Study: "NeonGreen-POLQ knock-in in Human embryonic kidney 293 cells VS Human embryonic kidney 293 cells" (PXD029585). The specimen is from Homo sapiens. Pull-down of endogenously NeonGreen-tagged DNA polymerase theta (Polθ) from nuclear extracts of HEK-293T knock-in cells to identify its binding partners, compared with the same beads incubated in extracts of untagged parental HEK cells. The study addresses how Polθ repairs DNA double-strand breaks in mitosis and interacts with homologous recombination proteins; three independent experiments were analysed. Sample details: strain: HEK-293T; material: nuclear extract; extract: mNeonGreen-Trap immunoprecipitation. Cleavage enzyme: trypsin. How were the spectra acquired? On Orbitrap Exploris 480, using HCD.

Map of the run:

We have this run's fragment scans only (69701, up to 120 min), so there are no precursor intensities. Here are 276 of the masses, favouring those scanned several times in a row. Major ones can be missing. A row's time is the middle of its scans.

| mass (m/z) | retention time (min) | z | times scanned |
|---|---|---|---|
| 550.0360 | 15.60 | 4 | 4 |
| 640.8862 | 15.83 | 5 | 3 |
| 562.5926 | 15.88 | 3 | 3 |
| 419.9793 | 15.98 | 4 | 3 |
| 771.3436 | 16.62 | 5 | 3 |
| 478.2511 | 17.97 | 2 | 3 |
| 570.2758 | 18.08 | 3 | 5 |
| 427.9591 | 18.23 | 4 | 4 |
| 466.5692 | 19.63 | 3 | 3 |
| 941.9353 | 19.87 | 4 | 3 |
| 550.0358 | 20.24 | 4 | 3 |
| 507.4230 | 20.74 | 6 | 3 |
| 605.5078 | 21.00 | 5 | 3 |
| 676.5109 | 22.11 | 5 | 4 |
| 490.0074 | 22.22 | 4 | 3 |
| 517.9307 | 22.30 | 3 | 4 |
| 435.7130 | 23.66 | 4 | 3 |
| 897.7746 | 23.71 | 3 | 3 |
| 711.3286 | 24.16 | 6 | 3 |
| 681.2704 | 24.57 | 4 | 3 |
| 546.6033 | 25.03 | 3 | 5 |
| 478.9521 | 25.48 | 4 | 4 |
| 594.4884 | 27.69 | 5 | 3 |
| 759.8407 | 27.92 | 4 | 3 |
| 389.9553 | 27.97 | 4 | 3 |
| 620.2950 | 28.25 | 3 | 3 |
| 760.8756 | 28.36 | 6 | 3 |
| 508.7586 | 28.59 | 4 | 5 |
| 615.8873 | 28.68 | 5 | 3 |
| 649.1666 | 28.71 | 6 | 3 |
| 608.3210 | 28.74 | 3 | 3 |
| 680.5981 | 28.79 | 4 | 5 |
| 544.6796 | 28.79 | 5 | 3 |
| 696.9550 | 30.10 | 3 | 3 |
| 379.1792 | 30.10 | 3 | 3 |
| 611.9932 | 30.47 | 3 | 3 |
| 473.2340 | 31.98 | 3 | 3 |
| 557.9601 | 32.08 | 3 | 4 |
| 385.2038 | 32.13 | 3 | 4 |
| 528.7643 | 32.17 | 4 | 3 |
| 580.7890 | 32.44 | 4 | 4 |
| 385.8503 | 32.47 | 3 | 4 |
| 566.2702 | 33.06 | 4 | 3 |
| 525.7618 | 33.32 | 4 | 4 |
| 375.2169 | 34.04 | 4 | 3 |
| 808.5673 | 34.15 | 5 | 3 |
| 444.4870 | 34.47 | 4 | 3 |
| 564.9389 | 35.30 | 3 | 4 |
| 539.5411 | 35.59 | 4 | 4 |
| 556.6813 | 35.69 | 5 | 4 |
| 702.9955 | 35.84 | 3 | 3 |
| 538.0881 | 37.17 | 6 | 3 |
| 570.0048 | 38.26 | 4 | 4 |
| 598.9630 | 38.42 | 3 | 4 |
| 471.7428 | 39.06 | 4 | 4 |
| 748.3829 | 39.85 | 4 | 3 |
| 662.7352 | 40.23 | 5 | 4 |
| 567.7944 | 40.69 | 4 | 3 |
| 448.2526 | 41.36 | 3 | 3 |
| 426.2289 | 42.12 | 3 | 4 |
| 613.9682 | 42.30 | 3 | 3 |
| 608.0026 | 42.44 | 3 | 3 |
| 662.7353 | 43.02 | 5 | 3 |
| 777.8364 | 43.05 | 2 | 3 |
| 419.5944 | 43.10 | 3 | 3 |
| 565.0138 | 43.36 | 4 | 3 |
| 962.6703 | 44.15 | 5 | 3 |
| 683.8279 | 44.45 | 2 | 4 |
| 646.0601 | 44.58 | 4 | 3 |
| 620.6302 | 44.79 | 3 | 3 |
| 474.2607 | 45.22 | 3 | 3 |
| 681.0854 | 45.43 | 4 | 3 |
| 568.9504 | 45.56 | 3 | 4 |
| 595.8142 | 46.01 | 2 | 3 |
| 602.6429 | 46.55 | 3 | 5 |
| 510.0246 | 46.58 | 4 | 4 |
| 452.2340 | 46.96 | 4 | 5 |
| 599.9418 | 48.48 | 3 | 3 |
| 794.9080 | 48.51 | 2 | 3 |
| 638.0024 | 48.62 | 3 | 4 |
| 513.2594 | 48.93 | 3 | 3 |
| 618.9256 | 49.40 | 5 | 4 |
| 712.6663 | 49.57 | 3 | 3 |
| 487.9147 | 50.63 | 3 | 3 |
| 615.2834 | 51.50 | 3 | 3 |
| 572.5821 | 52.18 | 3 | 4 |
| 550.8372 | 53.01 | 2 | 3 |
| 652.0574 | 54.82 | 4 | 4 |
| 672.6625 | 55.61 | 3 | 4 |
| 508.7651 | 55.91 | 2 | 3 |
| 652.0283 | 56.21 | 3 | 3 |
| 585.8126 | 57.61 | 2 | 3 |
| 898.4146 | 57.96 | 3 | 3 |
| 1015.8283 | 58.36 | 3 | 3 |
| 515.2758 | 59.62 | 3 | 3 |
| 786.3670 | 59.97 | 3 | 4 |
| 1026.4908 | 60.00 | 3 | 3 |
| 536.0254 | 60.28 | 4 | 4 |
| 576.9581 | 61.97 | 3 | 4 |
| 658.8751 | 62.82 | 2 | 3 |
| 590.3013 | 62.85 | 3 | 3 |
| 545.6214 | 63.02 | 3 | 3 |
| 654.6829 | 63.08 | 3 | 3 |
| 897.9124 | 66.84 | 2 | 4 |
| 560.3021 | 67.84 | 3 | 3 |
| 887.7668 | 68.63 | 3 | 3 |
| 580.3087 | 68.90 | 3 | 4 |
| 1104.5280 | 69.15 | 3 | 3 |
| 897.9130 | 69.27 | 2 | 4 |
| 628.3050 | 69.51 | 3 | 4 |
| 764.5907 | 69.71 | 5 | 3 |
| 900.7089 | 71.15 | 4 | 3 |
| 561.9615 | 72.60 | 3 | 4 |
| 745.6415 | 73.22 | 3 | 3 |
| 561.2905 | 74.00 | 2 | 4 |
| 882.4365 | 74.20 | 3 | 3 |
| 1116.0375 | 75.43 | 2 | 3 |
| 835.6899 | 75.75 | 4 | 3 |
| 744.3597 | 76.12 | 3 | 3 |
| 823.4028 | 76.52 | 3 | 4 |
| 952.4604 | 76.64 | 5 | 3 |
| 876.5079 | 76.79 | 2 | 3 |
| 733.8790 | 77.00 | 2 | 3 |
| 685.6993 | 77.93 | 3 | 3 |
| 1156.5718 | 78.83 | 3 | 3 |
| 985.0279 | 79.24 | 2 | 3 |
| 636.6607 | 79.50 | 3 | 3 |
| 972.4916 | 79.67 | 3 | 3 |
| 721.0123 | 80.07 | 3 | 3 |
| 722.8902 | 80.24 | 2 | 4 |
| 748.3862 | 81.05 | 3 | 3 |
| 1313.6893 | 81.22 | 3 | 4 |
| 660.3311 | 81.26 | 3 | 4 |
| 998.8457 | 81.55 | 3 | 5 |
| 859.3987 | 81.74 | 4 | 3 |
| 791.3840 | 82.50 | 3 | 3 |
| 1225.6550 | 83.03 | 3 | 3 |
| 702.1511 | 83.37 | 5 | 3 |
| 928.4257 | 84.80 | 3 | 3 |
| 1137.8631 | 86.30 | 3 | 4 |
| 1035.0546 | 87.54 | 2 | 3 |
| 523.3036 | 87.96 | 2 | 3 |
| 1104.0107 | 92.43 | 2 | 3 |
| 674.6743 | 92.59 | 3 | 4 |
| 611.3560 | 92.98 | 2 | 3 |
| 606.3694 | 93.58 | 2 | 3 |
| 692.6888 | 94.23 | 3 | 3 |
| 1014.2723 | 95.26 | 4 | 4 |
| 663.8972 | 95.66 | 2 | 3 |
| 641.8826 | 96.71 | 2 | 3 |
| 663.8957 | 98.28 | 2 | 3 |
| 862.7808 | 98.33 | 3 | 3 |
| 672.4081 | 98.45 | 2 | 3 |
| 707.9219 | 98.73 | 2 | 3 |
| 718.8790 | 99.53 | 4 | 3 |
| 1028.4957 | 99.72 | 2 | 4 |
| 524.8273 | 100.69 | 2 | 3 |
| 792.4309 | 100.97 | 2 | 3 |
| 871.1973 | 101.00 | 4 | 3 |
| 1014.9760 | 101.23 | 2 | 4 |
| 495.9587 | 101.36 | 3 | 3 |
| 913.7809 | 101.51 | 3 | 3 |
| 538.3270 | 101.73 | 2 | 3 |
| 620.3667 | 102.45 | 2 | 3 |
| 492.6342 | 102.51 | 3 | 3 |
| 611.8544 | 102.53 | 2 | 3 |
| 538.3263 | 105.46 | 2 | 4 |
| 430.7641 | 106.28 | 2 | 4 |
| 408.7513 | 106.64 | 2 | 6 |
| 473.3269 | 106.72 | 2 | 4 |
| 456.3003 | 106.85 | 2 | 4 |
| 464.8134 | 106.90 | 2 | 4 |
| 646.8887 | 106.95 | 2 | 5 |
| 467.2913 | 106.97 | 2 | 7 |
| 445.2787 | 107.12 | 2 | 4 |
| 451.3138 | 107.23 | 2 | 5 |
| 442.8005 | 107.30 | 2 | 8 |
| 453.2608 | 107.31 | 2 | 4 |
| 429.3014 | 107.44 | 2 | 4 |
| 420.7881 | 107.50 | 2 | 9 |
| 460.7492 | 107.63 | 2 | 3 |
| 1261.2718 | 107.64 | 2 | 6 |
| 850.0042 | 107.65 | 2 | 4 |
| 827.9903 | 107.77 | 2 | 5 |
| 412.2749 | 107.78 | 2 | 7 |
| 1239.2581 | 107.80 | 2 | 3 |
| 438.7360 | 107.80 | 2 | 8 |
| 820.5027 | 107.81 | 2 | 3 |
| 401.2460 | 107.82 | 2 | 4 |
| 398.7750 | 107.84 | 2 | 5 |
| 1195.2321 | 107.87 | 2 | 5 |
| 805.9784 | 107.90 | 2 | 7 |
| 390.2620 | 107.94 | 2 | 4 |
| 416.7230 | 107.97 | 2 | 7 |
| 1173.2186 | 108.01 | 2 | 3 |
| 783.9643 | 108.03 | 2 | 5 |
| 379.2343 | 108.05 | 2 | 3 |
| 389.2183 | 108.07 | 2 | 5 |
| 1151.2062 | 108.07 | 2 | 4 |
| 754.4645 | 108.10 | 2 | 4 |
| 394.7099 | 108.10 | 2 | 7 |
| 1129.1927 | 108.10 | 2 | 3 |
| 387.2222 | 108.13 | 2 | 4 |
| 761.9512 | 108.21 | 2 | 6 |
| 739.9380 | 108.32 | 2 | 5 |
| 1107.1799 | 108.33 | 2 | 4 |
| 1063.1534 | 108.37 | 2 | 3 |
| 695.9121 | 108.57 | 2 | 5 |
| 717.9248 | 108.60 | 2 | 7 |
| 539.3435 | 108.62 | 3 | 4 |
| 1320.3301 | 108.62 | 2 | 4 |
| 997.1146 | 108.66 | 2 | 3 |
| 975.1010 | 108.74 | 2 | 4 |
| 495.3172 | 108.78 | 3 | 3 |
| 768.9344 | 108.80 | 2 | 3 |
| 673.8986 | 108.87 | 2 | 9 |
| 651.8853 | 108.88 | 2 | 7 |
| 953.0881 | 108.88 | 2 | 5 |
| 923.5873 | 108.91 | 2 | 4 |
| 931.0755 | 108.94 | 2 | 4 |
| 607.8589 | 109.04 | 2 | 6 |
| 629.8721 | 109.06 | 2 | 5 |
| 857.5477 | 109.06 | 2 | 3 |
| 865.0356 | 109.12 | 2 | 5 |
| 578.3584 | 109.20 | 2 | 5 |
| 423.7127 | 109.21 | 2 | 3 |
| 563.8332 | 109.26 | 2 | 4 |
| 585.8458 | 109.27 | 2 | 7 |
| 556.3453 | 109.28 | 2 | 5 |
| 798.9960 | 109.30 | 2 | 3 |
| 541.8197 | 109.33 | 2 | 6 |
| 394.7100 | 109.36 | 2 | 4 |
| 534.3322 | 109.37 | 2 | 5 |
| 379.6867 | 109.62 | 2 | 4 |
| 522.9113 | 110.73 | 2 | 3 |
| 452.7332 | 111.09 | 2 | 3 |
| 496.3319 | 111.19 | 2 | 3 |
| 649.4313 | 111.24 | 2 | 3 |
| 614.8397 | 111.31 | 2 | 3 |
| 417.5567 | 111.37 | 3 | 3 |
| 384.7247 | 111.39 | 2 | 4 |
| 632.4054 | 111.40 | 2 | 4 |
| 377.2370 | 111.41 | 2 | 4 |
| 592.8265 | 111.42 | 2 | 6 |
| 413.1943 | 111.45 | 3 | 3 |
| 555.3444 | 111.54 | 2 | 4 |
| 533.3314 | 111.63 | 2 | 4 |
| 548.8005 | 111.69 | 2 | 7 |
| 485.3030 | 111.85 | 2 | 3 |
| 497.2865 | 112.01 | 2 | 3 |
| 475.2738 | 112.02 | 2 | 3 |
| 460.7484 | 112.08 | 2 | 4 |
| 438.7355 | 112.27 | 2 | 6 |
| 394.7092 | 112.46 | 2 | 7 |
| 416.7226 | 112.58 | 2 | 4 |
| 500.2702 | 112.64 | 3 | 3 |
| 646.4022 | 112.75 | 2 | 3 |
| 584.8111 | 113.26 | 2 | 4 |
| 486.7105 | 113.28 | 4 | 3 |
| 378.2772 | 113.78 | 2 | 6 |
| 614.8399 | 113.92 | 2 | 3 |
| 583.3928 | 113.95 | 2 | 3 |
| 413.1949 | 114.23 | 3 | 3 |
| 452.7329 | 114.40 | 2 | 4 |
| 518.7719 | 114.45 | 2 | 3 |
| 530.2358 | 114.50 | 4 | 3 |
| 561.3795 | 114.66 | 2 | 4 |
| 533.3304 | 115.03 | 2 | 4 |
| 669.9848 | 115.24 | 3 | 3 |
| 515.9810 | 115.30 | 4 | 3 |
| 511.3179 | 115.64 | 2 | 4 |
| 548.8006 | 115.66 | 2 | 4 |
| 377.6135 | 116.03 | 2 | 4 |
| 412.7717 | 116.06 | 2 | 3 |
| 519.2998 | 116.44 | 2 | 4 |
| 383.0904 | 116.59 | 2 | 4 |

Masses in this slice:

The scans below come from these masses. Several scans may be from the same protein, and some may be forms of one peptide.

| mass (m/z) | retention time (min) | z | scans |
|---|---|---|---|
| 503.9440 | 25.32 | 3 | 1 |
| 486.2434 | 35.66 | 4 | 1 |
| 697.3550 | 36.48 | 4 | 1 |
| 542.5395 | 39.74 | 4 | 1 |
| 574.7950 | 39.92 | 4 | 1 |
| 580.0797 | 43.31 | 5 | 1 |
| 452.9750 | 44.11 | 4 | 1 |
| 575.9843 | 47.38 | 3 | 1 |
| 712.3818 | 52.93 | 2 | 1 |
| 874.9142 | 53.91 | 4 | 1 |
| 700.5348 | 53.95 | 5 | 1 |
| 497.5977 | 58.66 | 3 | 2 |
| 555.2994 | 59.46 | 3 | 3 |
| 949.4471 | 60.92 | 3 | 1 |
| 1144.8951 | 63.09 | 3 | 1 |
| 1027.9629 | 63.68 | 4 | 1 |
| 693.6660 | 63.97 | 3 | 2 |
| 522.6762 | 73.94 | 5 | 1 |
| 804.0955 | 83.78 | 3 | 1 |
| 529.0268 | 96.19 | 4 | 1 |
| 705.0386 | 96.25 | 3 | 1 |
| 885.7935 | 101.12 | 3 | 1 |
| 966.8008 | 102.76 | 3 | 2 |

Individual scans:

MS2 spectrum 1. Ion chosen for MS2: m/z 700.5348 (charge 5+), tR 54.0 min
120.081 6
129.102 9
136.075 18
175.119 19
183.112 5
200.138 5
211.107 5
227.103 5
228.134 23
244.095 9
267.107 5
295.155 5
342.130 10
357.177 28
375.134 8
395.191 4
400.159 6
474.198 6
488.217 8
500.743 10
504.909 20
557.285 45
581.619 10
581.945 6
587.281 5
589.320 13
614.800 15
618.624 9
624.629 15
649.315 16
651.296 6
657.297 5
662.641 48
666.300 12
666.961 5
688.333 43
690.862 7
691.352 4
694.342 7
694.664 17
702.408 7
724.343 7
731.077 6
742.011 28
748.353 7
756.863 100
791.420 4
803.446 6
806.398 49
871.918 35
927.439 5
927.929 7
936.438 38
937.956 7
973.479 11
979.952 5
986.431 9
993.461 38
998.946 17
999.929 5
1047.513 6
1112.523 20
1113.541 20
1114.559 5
Peptide call: HEVERAPEAAAAEREEVAYDPEDETILEEAK picked at isotope +2
Match confidence: 0.75
Other candidates: something unlisted [0.25]
Fragment matches: 129.102 (y1-H2O), 136.075 (imm(Y)), 200.138 (y2-H2O), 267.107 (b2), 589.320 (y5), 649.315 (b18+++), 702.408 (y6), 742.011 (b20+++), 803.446 (y7), 937.956 (b17++), 973.479 (b18++), 1047.513 (y9), 1112.523 (b20++)

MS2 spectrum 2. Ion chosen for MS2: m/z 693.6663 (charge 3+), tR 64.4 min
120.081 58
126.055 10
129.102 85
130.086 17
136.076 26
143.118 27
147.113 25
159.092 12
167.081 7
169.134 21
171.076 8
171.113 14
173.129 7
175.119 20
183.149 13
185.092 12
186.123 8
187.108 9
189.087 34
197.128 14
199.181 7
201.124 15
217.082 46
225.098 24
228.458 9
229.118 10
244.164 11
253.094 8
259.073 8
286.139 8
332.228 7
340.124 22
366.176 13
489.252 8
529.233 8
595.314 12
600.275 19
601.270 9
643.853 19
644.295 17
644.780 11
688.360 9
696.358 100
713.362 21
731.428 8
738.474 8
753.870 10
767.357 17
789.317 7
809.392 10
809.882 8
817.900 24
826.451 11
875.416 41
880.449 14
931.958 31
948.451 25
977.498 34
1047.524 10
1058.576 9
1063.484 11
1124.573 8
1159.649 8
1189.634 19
Peptide call: SEIDQDPMGRETFELVGR
Match confidence: 0.90
Fragment matches: 120.081 (imm(F)), 175.119 (y1), 189.087 (a2), 217.082 (b2), 696.358 (y12++), 753.870 (y13++), 809.392 (y14-NH3++), 817.900 (y14++), 875.416 (y15++), 931.958 (y16++)

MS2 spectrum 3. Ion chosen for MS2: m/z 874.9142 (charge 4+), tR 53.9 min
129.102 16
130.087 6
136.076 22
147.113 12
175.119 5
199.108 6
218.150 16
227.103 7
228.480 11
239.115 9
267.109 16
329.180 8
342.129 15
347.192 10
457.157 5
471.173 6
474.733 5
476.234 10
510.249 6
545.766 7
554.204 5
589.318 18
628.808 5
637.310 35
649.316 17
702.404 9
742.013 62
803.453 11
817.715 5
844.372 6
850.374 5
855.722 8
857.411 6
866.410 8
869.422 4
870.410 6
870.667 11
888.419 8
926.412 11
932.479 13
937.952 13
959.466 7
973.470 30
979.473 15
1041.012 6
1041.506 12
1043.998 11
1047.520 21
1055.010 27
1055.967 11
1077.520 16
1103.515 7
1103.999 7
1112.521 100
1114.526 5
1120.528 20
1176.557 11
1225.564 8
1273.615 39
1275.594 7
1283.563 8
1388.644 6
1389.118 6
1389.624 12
Peptide call: HEVERAPEAAAAEREEVAYDPEDETILEEAK
Match confidence: 0.99
Fragment matches: 129.102 (y1-H2O), 130.087 (y1-NH3), 136.076 (imm(Y)), 147.113 (y1), 199.108 (internal PE-CO), 218.150 (y2), 227.103 (internal PE), 239.115 (a2), 267.109 (b2), 329.180 (y3-H2O), 342.129 (internal DPE), 347.192 (y3), 457.157 (internal DPED), 471.173 (internal PEDE), 474.733 (b8++), 476.234 (y4), 510.249 (b9++), 545.766 (b10++), 589.318 (y5), 637.310 (y11++), 649.316 (b18+++), 702.404 (y6), 742.013 (b20+++), 803.453 (y7), 855.722 (b23+++), 870.410 (prec-H2O++++), 870.667 (prec-H2O++++ iso1), 888.419 (b16++), 937.952 (b17++), 973.470 (b18++), 1047.520 (y9), 1055.010 (b19++), 1077.520 (y29+++), 1103.515 (b20-H2O++), 1103.999 (b20-NH3++), 1112.521 (b20++), 1120.528 (y30+++), 1176.557 (y10), 1225.564 (b22++), 1273.615 (y11), 1388.644 (y12), 1389.118 (b25-H2O++), 1389.624 (b25-H2O++ iso1)

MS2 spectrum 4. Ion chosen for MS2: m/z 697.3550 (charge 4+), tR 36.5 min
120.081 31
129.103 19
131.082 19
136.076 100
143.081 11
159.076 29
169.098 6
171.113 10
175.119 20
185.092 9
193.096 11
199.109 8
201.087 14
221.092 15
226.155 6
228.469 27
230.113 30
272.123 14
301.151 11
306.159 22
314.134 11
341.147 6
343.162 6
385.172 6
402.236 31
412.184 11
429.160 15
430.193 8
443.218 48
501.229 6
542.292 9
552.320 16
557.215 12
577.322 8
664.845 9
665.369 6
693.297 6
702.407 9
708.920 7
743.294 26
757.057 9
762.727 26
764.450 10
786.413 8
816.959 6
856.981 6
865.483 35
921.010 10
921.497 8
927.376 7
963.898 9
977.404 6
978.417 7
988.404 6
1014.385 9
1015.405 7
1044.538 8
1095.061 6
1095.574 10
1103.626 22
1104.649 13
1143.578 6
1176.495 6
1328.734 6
Peptide call: SAAAEAPTDDQPTDLSLPKNPHKPTGK
Match confidence: 0.99
Fragment matches: 129.103 (y1-H2O), 131.082 (a2), 159.076 (b2), 230.113 (b3), 272.123 (internal AAE), 301.151 (b4), 314.134 (internal PTD), 341.147 (internal DQP), 343.162 (internal AAAE), 385.172 (internal APTD), 402.236 (y4), 412.184 (b5-H2O), 429.160 (internal PTDD), 430.193 (b5), 501.229 (b6), 552.320 (y10++), 577.322 (y16+++), 702.407 (internal PKNPHK), 708.920 (y13++), 762.727 (y21+++), 764.450 (y7), 786.413 (y22+++), 816.959 (y15++), 865.483 (y16++), 921.010 (y17-NH3++), 1044.538 (y19++), 1095.061 (y20++), 1103.626 (y10), 1143.578 (y21++)

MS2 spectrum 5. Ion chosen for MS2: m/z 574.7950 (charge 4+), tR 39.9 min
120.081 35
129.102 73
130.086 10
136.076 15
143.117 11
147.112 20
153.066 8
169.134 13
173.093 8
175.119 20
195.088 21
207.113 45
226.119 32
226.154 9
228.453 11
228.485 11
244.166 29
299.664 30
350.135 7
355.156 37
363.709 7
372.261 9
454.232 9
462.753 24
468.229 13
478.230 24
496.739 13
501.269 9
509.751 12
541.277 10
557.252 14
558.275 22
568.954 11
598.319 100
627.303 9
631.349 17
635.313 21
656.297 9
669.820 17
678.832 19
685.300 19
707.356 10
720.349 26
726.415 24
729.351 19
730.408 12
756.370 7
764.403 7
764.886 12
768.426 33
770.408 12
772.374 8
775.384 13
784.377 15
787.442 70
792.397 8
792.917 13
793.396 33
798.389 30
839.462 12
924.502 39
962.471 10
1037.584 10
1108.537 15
Peptide call: KSFDPSAREPPGSTAGLPQEPK
Match confidence: 0.99
Fragment matches: 120.081 (imm(F)), 129.102 (y1-H2O), 130.086 (y1-NH3), 147.112 (y1), 173.093 (internal TA), 226.119 (internal PQ), 226.154 (y2-H2O), 244.166 (y2), 299.664 (y5++), 350.135 (internal SFD), 478.230 (b4), 501.269 (y4), 509.751 (b9++), 541.277 (internal PSARE), 558.275 (b10++), 598.319 (y5), 635.313 (b12++), 669.820 (b13-H2O++), 678.832 (b13++), 720.349 (b14-H2O++), 729.351 (b14++), 756.370 (b15-NH3++), 764.886 (b15++), 768.426 (y7), 784.377 (b16-H2O++), 793.396 (b16++), 839.462 (y8), 962.471 (b19++)

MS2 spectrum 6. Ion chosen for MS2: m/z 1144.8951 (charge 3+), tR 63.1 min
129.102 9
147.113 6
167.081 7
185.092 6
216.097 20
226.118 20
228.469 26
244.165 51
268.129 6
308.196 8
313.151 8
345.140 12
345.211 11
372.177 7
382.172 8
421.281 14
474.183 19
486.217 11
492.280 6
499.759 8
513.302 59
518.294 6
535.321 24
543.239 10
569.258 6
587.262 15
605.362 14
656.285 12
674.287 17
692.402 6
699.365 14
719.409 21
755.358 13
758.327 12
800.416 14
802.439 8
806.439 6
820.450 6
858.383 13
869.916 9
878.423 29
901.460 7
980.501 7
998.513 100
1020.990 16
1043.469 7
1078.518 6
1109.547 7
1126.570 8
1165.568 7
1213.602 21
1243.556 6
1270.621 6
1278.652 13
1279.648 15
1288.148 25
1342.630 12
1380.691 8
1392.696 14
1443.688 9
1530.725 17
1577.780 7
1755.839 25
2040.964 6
Peptide call: SQEELSPSPPLLNPSTPQSTESQPTTGEPATPK
Match confidence: 0.99
Fragment matches: 129.102 (y1-H2O), 147.113 (y1), 167.081 (internal SP-H2O), 185.092 (internal SP), 216.097 (b2), 226.118 (internal PQ), 244.165 (y2), 308.196 (internal PPL), 313.151 (internal PQS), 345.140 (b3), 345.211 (y3), 372.177 (internal EEL), 421.281 (internal PPLL), 474.183 (b4), 486.217 (internal PTTGE), 492.280 (internal PSPPL), 499.759 (y10++), 513.302 (y5), 535.321 (internal PPLLN), 543.239 (internal PQSTE), 569.258 (b5-H2O), 587.262 (b5), 605.362 (internal PSPPLL), 656.285 (b6-H2O), 699.365 (y7), 800.416 (y8), 858.383 (b8), 869.916 (y17-NH3++), 878.423 (y17++), 901.460 (y9), 980.501 (y10-H2O), 998.513 (y10), 1020.990 (y20++), 1109.547 (y11-NH3), 1126.570 (y11), 1165.568 (b11), 1213.602 (y12), 1278.652 (b12), 1279.648 (b12 iso1), 1288.148 (y25++), 1342.630 (y13), 1392.696 (b13), 1443.688 (y14), 1530.725 (y15), 1755.839 (y17), 2040.964 (y20)

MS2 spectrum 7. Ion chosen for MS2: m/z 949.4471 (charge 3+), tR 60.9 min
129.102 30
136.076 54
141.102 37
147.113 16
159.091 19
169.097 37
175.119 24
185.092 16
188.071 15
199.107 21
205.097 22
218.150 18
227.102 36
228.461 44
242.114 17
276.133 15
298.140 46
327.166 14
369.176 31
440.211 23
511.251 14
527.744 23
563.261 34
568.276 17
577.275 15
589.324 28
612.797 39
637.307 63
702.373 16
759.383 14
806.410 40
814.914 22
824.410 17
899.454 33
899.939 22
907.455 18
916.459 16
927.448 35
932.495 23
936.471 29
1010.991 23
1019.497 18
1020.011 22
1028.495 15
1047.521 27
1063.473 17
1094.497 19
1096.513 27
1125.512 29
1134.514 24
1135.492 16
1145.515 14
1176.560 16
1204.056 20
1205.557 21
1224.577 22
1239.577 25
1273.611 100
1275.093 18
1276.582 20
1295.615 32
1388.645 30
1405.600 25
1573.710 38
Relative to scan 3, this peptide measures about 650.31 Da lighter. Shared peaks include scan 3's y1, y2, y5, y9, y10, y11, y11++ and y12. Shifted by that mass, divided by the ion's charge: scan 3's b16++ to 563.261 (b11++ here), b17++ to 612.797 (b12++ here).
Peptide call: APEAAAAEREEVAYDPEDETILEEAK
Match confidence: 0.99
Fragment matches: 129.102 (y1-H2O), 136.076 (imm(Y)), 141.102 (a2), 147.113 (y1), 169.097 (b2), 199.107 (internal PE-CO), 218.150 (y2), 227.102 (internal PE), 298.140 (b3), 369.176 (b4), 440.211 (b5), 511.251 (b6), 563.261 (b11++), 589.324 (y5), 612.797 (b12++), 637.307 (y11++), 932.495 (y8), 1047.521 (y9), 1125.512 (b11), 1176.560 (y10), 1204.056 (y21++), 1224.577 (b12), 1239.577 (y22++), 1273.611 (y11), 1275.093 (y23++), 1295.615 (b13), 1388.645 (y12), 1573.710 (b15)

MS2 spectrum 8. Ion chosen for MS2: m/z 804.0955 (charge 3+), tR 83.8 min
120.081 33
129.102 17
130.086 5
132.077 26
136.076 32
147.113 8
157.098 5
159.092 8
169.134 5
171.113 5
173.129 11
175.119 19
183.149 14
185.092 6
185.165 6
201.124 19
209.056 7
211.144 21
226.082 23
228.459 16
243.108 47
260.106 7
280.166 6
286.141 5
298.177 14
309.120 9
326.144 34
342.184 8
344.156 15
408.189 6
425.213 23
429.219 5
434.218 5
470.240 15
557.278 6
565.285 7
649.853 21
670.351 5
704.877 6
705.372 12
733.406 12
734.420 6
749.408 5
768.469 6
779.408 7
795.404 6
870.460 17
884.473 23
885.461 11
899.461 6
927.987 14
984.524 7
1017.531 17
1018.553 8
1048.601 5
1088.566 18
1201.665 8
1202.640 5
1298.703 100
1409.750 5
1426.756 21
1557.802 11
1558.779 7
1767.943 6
Peptide call: NQTVLSPLMQPLAFHSLVMQR
Match confidence: 0.99
Fragment matches: 120.081 (imm(F)), 157.098 (internal SP-CO), 173.129 (internal TV-CO), 175.119 (y1), 183.149 (internal PL-CO), 185.092 (internal SP), 201.124 (internal TV), 211.144 (internal PL), 226.082 (b2-NH3), 243.108 (b2), 260.106 (internal MQ), 280.166 (internal LSP-H2O), 298.177 (internal LSP), 326.144 (b3-H2O), 342.184 (internal PLM), 344.156 (b3), 425.213 (b4-H2O), 429.219 (internal SPLM), 434.218 (y3), 470.240 (internal PLMQ), 649.853 (y11++), 704.877 (y12-H2O++), 705.372 (y12-NH3++), 733.406 (y6), 779.408 (y13++), 870.460 (y7), 884.473 (y15++), 927.987 (y16++), 984.524 (b9), 1017.531 (y8), 1088.566 (y9), 1298.703 (y11), 1426.756 (y12), 1557.802 (y13), 1767.943 (y15)

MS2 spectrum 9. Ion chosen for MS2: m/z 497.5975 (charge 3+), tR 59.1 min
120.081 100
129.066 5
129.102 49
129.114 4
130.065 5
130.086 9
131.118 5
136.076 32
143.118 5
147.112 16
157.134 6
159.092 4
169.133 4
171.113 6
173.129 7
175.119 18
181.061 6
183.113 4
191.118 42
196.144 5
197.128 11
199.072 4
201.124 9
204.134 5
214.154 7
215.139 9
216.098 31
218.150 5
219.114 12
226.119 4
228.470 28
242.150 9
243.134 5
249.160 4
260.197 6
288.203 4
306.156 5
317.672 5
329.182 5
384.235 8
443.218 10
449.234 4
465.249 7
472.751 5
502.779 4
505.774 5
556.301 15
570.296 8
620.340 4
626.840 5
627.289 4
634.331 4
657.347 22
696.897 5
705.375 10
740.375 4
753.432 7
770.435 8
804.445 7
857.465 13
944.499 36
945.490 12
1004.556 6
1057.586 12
Peptide call: AFSQISSLTLHMR
Match confidence: 0.99
Fragment matches: 120.081 (imm(F)), 129.114 (imm(R)), 173.129 (internal IS-CO), 175.119 (y1), 183.113 (internal IS-H2O), 191.118 (a2), 197.128 (internal LT-H2O), 201.124 (internal IS), 214.154 (internal QI-CO), 215.139 (internal LT), 216.098 (internal SQ), 219.114 (b2), 242.150 (internal QI), 306.156 (y2), 329.182 (y5++), 443.218 (y3), 472.751 (y8++), 556.301 (y4), 634.331 (b6), 657.347 (y5), 770.435 (y6), 857.465 (y7), 944.499 (y8), 1057.586 (y9)

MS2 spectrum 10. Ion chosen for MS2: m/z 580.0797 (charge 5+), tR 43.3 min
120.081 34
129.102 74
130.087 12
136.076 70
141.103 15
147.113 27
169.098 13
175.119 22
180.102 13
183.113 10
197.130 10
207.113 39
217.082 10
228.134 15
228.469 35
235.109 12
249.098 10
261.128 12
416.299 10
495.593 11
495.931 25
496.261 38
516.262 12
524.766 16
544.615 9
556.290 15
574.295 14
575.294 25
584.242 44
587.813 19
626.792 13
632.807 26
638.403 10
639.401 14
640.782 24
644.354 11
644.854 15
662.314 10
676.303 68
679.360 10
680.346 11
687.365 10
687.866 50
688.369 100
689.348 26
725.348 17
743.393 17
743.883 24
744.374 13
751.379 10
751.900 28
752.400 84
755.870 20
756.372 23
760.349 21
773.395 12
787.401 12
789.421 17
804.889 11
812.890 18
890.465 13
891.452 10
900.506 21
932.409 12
Peptide call: KDNGEFSHHDLAPALDTGTTEEDRLK
Match confidence: 0.90
Fragment matches: 120.081 (imm(F)), 129.102 (y1-H2O), 130.087 (y1-NH3), 147.113 (y1), 416.299 (y3), 496.261 (y8++), 516.262 (y9-NH3++), 524.766 (y9++), 575.294 (y10++), 584.242 (b10++), 632.807 (y11++), 640.782 (b11++), 676.303 (b12++), 680.346 (y12-H2O++), 689.348 (y12++), 760.349 (b14++), 773.395 (y14++), 789.421 (y6), 890.465 (y7)

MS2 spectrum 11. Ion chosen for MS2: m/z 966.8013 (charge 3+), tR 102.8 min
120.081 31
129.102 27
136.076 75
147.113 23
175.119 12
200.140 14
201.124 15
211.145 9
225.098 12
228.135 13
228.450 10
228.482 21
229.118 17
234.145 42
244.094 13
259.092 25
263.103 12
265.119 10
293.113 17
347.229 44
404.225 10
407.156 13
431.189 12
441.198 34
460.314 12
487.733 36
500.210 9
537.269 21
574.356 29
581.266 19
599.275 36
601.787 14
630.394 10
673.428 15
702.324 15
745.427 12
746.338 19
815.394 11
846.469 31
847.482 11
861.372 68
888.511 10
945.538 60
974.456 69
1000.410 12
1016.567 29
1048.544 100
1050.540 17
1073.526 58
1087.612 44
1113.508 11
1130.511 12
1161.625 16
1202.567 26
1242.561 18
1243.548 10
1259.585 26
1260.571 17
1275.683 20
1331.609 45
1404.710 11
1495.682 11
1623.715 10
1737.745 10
Peptide call: HSSSTVFDLVEEYENICGSQVNILSK
Match confidence: 0.99
Fragment matches: 120.081 (imm(F)), 129.102 (y1-H2O), 136.076 (imm(Y)), 147.113 (y1), 200.140 (internal NI-CO), 201.124 (internal TV), 225.098 (b2), 228.135 (internal NI), 229.118 (internal DL), 234.145 (y2), 244.094 (internal EN), 259.092 (internal EE), 263.103 (internal FD), 265.119 (internal EY-CO), 293.113 (internal EY), 347.229 (y3), 407.156 (internal YEN), 431.189 (b8++), 460.314 (y4), 487.733 (b9++), 500.210 (b5), 537.269 (b10++), 574.356 (y5), 581.266 (b6-H2O), 599.275 (b6), 601.787 (b11++), 673.428 (y6), 746.338 (b7), 861.372 (b8), 888.511 (y8), 945.538 (y9), 974.456 (b9), 1048.544 (y10), 1073.526 (b10), 1161.625 (y11), 1202.567 (b11), 1275.683 (y12), 1331.609 (b12), 1404.710 (y13), 1623.715 (b14), 1737.745 (b15)

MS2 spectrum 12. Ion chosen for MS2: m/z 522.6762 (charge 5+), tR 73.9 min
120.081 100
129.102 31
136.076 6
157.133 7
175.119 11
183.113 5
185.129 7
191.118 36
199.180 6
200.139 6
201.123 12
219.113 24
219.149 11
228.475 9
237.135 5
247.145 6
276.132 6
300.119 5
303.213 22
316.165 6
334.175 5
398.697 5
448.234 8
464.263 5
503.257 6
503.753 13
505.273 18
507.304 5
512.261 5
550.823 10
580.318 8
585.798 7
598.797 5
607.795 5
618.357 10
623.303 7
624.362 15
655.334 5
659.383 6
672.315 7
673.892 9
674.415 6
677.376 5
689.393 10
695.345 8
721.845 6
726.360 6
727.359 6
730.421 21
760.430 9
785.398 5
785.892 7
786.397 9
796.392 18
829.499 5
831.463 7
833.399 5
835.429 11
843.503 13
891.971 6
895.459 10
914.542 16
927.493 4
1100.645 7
Peptide call: IALHIEKEMFNLFQVTDNRYK
Match confidence: 0.90
Fragment matches: 120.081 (imm(F)), 129.102 (y1-H2O), 136.076 (imm(Y)), 157.133 (a2), 185.129 (b2), 398.697 (y6++), 448.234 (y7++), 503.257 (y8-H2O++), 503.753 (y8-NH3++), 512.261 (y8++), 580.318 (y4), 585.798 (y9++), 655.334 (b11-NH3++), 659.383 (b6-H2O), 695.345 (y5), 796.392 (y6), 895.459 (y7)

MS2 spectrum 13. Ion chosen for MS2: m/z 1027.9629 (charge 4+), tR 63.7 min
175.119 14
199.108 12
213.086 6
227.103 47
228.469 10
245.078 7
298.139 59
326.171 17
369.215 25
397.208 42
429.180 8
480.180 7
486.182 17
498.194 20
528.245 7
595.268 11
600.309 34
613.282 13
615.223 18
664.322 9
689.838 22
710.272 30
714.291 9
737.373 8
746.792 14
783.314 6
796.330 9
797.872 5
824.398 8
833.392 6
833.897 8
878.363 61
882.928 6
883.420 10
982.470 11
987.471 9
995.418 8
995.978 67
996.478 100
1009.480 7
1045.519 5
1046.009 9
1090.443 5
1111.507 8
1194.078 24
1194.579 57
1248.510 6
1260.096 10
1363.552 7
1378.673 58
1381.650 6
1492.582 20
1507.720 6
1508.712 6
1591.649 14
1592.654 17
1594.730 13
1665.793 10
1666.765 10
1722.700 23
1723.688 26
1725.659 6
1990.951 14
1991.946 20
Peptide call: HDSSAPDPAPDSADEVMPEAVPEVASEPGLESASHPNVDR
Match confidence: 0.99
Fragment matches: 175.119 (y1), 199.108 (internal PE-CO), 213.086 (internal PD), 227.103 (internal PE), 245.078 (internal DE), 298.139 (internal PEA), 326.171 (internal VPE), 397.208 (internal PEAV), 429.180 (internal MPEA), 480.180 (b5-H2O), 486.182 (internal PDSAD), 498.194 (b5), 600.309 (y5), 613.282 (internal PEVASE), 615.223 (internal PDSADE), 664.322 (y19+++), 689.838 (y13++), 710.272 (b7), 737.373 (y6), 746.792 (b15++), 796.330 (b16++), 797.872 (y15++), 824.398 (y7), 833.392 (y16++), 833.897 (y16++ iso1), 878.363 (b9), 882.928 (y17++), 982.470 (y9), 987.471 (y19-NH3++), 995.978 (y19++), 996.478 (y19++ iso1), 1045.519 (y20++), 1090.443 (b11), 1111.507 (y10), 1194.078 (y23++), 1194.579 (y23++ iso1), 1248.510 (b13), 1363.552 (b14), 1378.673 (y13), 1492.582 (b15), 1507.720 (y14), 1508.712 (y14 iso1), 1591.649 (b16), 1592.654 (b16 iso1), 1594.730 (y15), 1665.793 (y16), 1722.700 (b17), 1990.951 (y19), 1991.946 (y19 iso1)

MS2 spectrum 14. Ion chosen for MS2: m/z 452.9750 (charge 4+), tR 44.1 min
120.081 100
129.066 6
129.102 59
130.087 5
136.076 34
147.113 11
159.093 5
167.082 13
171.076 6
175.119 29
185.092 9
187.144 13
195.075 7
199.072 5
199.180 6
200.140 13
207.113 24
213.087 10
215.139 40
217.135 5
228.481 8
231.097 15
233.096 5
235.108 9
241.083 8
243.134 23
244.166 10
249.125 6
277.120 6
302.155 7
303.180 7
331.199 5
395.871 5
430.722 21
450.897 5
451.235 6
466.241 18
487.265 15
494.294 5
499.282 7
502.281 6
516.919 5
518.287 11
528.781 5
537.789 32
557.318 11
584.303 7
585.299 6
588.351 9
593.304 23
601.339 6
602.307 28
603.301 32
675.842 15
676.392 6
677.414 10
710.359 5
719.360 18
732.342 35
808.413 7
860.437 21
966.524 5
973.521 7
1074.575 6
Peptide call: LEESFETLKEHYQR
Match confidence: 0.99
Fragment matches: 120.081 (imm(F)), 136.076 (imm(Y)), 175.119 (y1), 207.113 (internal SF-CO), 213.087 (internal ET-H2O), 215.139 (a2), 231.097 (internal ET), 235.108 (internal SF), 243.134 (b2), 249.125 (internal FE-CO), 277.120 (internal FE), 302.155 (y4++), 303.180 (y2), 430.722 (y6++), 450.897 (y10+++), 451.235 (y10+++ iso1), 466.241 (y3), 487.265 (y7++), 528.781 (y8-H2O++), 537.789 (y8++), 593.304 (y9-H2O++), 602.307 (y9++), 603.301 (y4), 675.842 (y10++), 710.359 (y11-H2O++), 719.360 (y11++), 732.342 (y5), 860.437 (y6), 973.521 (y7), 1074.575 (y8)

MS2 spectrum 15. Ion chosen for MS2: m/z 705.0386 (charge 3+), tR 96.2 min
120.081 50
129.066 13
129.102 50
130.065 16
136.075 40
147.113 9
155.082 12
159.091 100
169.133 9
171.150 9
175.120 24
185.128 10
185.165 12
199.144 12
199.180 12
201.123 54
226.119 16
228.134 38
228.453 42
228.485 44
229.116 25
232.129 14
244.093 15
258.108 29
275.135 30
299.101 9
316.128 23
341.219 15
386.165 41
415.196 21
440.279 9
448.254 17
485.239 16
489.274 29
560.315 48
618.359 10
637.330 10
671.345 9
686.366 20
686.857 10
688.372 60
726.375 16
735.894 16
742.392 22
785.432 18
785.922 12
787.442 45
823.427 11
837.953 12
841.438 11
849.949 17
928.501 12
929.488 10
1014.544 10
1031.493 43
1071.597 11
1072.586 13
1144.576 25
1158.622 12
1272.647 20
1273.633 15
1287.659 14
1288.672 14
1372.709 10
Peptide call: DLWEVVVQICSVSSQHKR
Match confidence: 0.90
Fragment matches: 159.091 (imm(W)), 175.120 (y1), 201.123 (a2), 229.116 (b2), 341.219 (internal VQI), 415.196 (b3), 440.279 (y3), 686.366 (y12++), 735.894 (y13++), 742.392 (y6), 785.432 (y14++), 823.427 (b7-H2O), 841.438 (b7), 849.949 (y15++), 928.501 (y8), 1031.493 (y9), 1144.576 (y10), 1272.647 (b11)

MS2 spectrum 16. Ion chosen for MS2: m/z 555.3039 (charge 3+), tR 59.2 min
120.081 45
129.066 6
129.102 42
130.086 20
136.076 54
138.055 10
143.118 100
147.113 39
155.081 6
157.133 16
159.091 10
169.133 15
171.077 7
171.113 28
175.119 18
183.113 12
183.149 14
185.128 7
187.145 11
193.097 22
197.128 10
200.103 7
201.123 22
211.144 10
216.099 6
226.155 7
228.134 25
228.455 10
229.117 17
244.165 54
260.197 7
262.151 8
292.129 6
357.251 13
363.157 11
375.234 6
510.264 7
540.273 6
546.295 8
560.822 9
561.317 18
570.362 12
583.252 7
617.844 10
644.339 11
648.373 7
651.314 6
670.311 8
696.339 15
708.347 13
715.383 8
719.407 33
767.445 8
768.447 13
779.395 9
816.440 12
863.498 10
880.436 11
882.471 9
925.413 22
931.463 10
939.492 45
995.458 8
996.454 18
Peptide call: QSTLNSGLNFKDVLK
Match confidence: 0.99
Fragment matches: 120.081 (imm(F)), 129.102 (y1-H2O), 130.086 (y1-NH3), 147.113 (y1), 216.099 (b2), 260.197 (y2), 375.234 (y6++), 560.822 (y10++), 617.844 (y11++), 670.311 (b7-H2O), 863.498 (y7)

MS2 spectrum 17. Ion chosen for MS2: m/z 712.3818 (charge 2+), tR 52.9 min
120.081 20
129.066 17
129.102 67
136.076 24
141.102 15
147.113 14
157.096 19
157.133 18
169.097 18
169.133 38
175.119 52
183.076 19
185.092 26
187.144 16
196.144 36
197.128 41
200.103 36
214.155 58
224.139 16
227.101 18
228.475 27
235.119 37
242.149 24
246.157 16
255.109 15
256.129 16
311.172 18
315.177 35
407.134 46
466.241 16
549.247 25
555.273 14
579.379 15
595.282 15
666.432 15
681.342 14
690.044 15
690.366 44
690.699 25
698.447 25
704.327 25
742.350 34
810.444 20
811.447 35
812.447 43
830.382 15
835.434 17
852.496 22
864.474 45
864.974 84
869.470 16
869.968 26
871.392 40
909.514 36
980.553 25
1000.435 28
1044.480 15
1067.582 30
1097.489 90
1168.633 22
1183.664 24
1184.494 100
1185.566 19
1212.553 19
Peptide call: SPATSAGPELAGLPR
Match confidence: 0.90
Fragment matches: 157.096 (a2), 175.119 (y1), 185.092 (b2), 256.129 (b3), 852.496 (y8), 909.514 (y9), 980.553 (y10), 1067.582 (y11), 1168.633 (y12)
Probable co-eluting peptide: QISPEEFEYQR/2 at m/z 713.34, with 242.149 (b2), 466.241 (y3), 595.282 (y4), 742.350 (y5), 871.392 (y6), 1000.435 (y7), 1097.489 (y8)

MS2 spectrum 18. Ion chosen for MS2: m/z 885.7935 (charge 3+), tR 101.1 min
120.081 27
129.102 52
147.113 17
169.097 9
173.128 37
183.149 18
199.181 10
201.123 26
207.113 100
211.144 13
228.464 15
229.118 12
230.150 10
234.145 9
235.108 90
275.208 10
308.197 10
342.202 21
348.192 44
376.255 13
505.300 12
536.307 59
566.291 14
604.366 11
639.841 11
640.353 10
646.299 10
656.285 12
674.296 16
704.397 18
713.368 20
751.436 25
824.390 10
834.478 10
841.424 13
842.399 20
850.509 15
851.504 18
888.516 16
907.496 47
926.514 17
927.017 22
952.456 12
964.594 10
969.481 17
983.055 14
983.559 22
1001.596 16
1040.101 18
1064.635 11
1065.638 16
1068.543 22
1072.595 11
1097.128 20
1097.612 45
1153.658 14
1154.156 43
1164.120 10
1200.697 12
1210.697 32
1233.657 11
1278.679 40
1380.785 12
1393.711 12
Peptide call: TTAEDGVPAPPLLDPIVQQFGQFSK
Match confidence: 0.90
Fragment matches: 120.081 (imm(F)), 129.102 (y1-H2O), 147.113 (y1), 234.145 (y2), 308.197 (internal PPL), 342.202 (internal LLD), 536.307 (internal PPLLD), 566.291 (y5), 639.841 (y11++), 656.285 (b7-H2O), 674.296 (b7), 713.368 (y6), 824.390 (b9-H2O), 841.424 (y7), 842.399 (b9), 907.496 (y16++), 952.456 (y8-NH3), 969.481 (y8), 1068.543 (y9), 1278.679 (y11), 1393.711 (y12)
Probable co-eluting peptide: SFLLDLLNATGKDSLTLVFVETKK/3 at m/z 884.83, with 235.108 (b2), 275.208 (y2), 348.192 (b3), 376.255 (y3), 505.300 (y4), 604.366 (y5), 751.436 (y6), 850.509 (y7), 1064.635 (y9)

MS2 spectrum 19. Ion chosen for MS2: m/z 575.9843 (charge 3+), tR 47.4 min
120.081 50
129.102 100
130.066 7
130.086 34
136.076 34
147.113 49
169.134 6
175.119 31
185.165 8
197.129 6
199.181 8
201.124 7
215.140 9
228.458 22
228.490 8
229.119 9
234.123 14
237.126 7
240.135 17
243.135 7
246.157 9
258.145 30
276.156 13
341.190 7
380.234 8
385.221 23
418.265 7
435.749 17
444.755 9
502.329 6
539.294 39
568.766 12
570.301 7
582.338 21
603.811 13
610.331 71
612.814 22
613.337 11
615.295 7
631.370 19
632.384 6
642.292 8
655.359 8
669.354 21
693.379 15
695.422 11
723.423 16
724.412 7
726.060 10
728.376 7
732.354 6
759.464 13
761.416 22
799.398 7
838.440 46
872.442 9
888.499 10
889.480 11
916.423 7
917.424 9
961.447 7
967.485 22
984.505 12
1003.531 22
Peptide call: RDLPGALDEKELIEK
Match confidence: 0.99
Fragment matches: 129.102 (y1-H2O), 130.066 (y2-NH3++), 130.086 (y1-NH3), 147.113 (y1), 201.124 (internal DL-CO), 215.140 (internal EL-CO), 229.119 (internal DL), 243.135 (internal EL), 258.145 (y2-H2O), 276.156 (y2), 380.234 (y6++), 385.221 (b3), 435.749 (y7-H2O++), 444.755 (y7++), 502.329 (y4), 539.294 (b5), 570.301 (prec-NH3+++), 582.338 (a6), 603.811 (b11-H2O++), 610.331 (b6), 612.814 (b11++), 631.370 (y5), 669.354 (b12++), 695.422 (a7), 723.423 (b7), 759.464 (y6), 838.440 (b8), 888.499 (y7), 967.485 (b9), 1003.531 (y8)

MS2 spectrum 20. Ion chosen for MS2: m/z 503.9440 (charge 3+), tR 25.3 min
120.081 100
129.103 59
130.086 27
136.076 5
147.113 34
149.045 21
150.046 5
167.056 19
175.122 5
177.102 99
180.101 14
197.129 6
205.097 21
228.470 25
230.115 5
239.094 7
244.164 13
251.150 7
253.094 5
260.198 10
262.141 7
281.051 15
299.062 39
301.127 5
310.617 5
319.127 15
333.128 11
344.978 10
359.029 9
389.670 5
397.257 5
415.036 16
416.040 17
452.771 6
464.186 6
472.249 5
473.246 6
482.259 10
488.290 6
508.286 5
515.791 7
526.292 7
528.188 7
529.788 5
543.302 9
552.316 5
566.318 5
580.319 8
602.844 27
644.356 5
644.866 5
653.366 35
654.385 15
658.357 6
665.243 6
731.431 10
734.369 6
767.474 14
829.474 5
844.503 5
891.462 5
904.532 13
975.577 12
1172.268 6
Peptide call: GFTTQAHLKEHLK
Match confidence: 0.99
Fragment matches: 120.081 (imm(F)), 129.103 (y1-H2O), 130.086 (y1-NH3), 147.113 (y1), 177.102 (a2), 205.097 (b2), 230.115 (internal TQ), 251.150 (internal HL), 260.198 (y2), 397.257 (y3), 452.771 (y7++), 488.290 (y8++), 508.286 (y4-H2O), 526.292 (y4), 552.316 (y9++), 602.844 (y10++), 644.356 (y11-H2O++), 644.866 (y11-NH3++), 653.366 (y11++), 654.385 (y5), 767.474 (y6), 904.532 (y7), 975.577 (y8)

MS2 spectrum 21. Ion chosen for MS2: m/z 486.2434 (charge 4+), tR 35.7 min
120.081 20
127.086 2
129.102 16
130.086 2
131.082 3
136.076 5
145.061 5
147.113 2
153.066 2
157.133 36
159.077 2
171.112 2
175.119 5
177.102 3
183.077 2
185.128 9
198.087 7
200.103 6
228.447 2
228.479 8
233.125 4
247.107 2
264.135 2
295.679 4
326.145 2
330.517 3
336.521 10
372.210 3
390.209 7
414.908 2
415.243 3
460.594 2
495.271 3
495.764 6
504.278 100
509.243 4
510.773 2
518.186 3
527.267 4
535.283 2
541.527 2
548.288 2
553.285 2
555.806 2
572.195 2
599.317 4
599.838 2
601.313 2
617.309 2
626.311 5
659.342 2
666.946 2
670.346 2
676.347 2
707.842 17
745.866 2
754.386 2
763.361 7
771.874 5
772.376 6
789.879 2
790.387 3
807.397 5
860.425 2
Peptide call: ALGSAQYEDPRNLHSAGR
Match confidence: 0.99
Fragment matches: 131.082 (internal SA-CO), 136.076 (imm(Y)), 145.061 (internal GS), 157.133 (a2), 159.077 (internal SA), 171.112 (internal LG), 175.119 (y1), 185.128 (b2), 200.103 (internal AQ), 264.135 (y5++), 336.521 (y9+++), 390.209 (y4), 495.271 (y9-H2O++), 495.764 (y9-NH3++), 504.278 (y9++), 527.267 (y5), 617.309 (y11-H2O++), 626.311 (y11++), 707.842 (y12++), 763.361 (y13-NH3++), 771.874 (y13++), 772.376 (y13++ iso1), 807.397 (y14++)

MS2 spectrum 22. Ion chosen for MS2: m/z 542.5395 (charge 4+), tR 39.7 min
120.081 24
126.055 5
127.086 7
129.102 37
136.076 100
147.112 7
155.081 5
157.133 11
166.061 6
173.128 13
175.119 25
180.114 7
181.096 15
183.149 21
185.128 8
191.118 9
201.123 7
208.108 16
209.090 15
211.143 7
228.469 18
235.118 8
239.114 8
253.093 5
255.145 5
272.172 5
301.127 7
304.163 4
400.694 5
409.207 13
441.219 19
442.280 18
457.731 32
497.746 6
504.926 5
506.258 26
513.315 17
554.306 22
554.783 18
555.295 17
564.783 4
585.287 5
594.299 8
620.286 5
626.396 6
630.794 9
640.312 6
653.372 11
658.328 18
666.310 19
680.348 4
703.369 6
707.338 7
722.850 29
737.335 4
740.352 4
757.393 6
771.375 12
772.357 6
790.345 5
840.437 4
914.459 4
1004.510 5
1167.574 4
Peptide call: AGPPGAHRSPATSAGPELAGLPR
Match confidence: 0.90
Fragment matches: 175.119 (y1), 208.108 (b3-H2O), 255.145 (y2-NH3), 272.172 (y2), 442.280 (y4), 513.315 (y5), 594.299 (b13++), 626.396 (y6), 658.328 (b15++), 703.369 (y15-H2O++), 771.375 (b17++)
Probable co-eluting peptide: AFTHYSTYVLHER/3 at m/z 541.93, with 304.163 (y2), 441.219 (y3), 554.306 (y4), 620.286 (b5), 653.372 (y5), 1004.510 (y8), 1167.574 (y9)

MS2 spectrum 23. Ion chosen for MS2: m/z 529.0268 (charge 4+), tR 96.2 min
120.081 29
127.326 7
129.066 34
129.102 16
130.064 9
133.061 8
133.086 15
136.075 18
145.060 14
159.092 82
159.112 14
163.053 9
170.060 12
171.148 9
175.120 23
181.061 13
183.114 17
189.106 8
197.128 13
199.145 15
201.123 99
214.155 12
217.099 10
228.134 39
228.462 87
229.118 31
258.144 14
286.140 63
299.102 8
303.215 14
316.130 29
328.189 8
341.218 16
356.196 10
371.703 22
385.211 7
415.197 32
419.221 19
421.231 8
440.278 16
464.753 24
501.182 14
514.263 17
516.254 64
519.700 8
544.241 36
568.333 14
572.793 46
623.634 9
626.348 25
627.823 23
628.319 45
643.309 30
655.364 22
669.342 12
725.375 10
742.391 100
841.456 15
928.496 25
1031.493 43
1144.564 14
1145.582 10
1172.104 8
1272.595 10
The same neutral mass as scan 15, in a different charge state and at about the same time. Shared peaks include that scan's b2, b3, b7, y1, y3, y8 and y9.
Peptide call: DLWEVVVQICSVSSQHKR
Match confidence: 0.99
Fragment matches: 159.092 (imm(W)), 171.148 (internal VV-CO), 175.120 (y1), 189.106 (internal IC-CO), 199.145 (internal VV), 201.123 (a2), 217.099 (internal IC), 228.134 (internal VQ), 229.118 (b2), 303.215 (y2), 316.130 (internal WE), 328.189 (y5++), 341.218 (internal VQI), 371.703 (y6++), 415.197 (b3), 421.231 (y7++), 440.278 (y3), 464.753 (y8++), 514.263 (internal WEVV), 516.254 (y9++), 544.241 (b4), 568.333 (y4), 572.793 (y10++), 627.823 (y11-H2O++), 628.319 (y11-NH3++), 643.309 (b5), 655.364 (y5), 725.375 (y6-NH3), 742.391 (b6), 841.456 (b7), 928.496 (y8), 1031.493 (y9)

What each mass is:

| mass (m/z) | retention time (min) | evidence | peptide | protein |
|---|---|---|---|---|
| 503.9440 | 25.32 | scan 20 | GFTTQAHLKEHLK | ZBTB14 |
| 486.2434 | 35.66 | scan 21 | ALGSAQYEDPRNLHSAGR | DIDO1 |
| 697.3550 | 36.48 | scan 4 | SAAAEAPTDDQPTDLSLPKNPHKPTGK | ARID5B |
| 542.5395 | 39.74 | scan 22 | AGPPGAHRSPATSAGPELAGLPR | MEX3A |
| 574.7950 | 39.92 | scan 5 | KSFDPSAREPPGSTAGLPQEPK | DIDO1 |
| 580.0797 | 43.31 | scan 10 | KDNGEFSHHDLAPALDTGTTEEDRLK | NUP107 |
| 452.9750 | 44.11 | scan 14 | LEESFETLKEHYQR | TMCC1 |
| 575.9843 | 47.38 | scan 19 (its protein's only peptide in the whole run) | RDLPGALDEKELIEK | ARL8A (rests on one peptide) |
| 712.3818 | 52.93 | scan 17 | SPATSAGPELAGLPR | MEX3A |
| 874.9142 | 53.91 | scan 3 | HEVERAPEAAAAEREEVAYDPEDETILEEAK | DIDO1 |
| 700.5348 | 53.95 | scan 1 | HEVERAPEAAAAEREEVAYDPEDETILEEAK picked at isotope +2 (uncertain) | DIDO1, if the peptide is right |
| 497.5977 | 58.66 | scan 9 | AFSQISSLTLHMR | ZNF569 |
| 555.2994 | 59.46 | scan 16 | QSTLNSGLNFKDVLK | ARID5B |
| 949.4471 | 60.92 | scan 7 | APEAAAAEREEVAYDPEDETILEEAK | DIDO1 |
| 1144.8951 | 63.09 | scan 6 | SQEELSPSPPLLNPSTPQSTESQPTTGEPATPK | MSL3 |
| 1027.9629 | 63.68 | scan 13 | HDSSAPDPAPDSADEVMPEAVPEVASEPGLESASHPNVDR | DIDO1 |
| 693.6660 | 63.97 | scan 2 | SEIDQDPMGRETFELVGR | ZNF189 |
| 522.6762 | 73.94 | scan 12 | IALHIEKEMFNLFQVTDNRYK | DIDO1 |
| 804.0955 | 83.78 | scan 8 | NQTVLSPLMQPLAFHSLVMQR | ARID5B |
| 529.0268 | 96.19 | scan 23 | DLWEVVVQICSVSSQHKR | INTS8 |
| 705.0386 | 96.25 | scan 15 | DLWEVVVQICSVSSQHKR | INTS8 |
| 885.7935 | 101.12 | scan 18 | TTAEDGVPAPPLLDPIVQQFGQFSK | DIDO1 |
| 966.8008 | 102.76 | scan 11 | HSSSTVFDLVEEYENICGSQVNILSK | NUP107 |

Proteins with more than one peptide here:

- Scans 3, 5, 7, 12, 13, 18 and 21: 7 peptides of Death-inducer obliterator 1 (DIDO1, Q9BTC0). These scans cover residues 702-722, 887-926, 1326-1372, 1408-1438 and 1694-1711 of its 2240 residues. Scan 1 may belong here too.
- Scans 4, 8 and 16: 3 peptides of AT-rich interactive domain-containing protein 5B (ARID5B, Q14865). These scans cover residues 148-162, 894-920 and 1108-1128 of its 1188 residues.
- Scans 10 and 11: 2 peptides of Nuclear pore complex protein Nup107 (NUP107, P57740). These scans cover residues 165-190 and 646-671 of its 925 residues.
- Scans 17 and 22: 2 peptides of RNA-binding protein MEX3A (MEX3A, A1L020). These scans cover residues 420-442 of its 520 residues.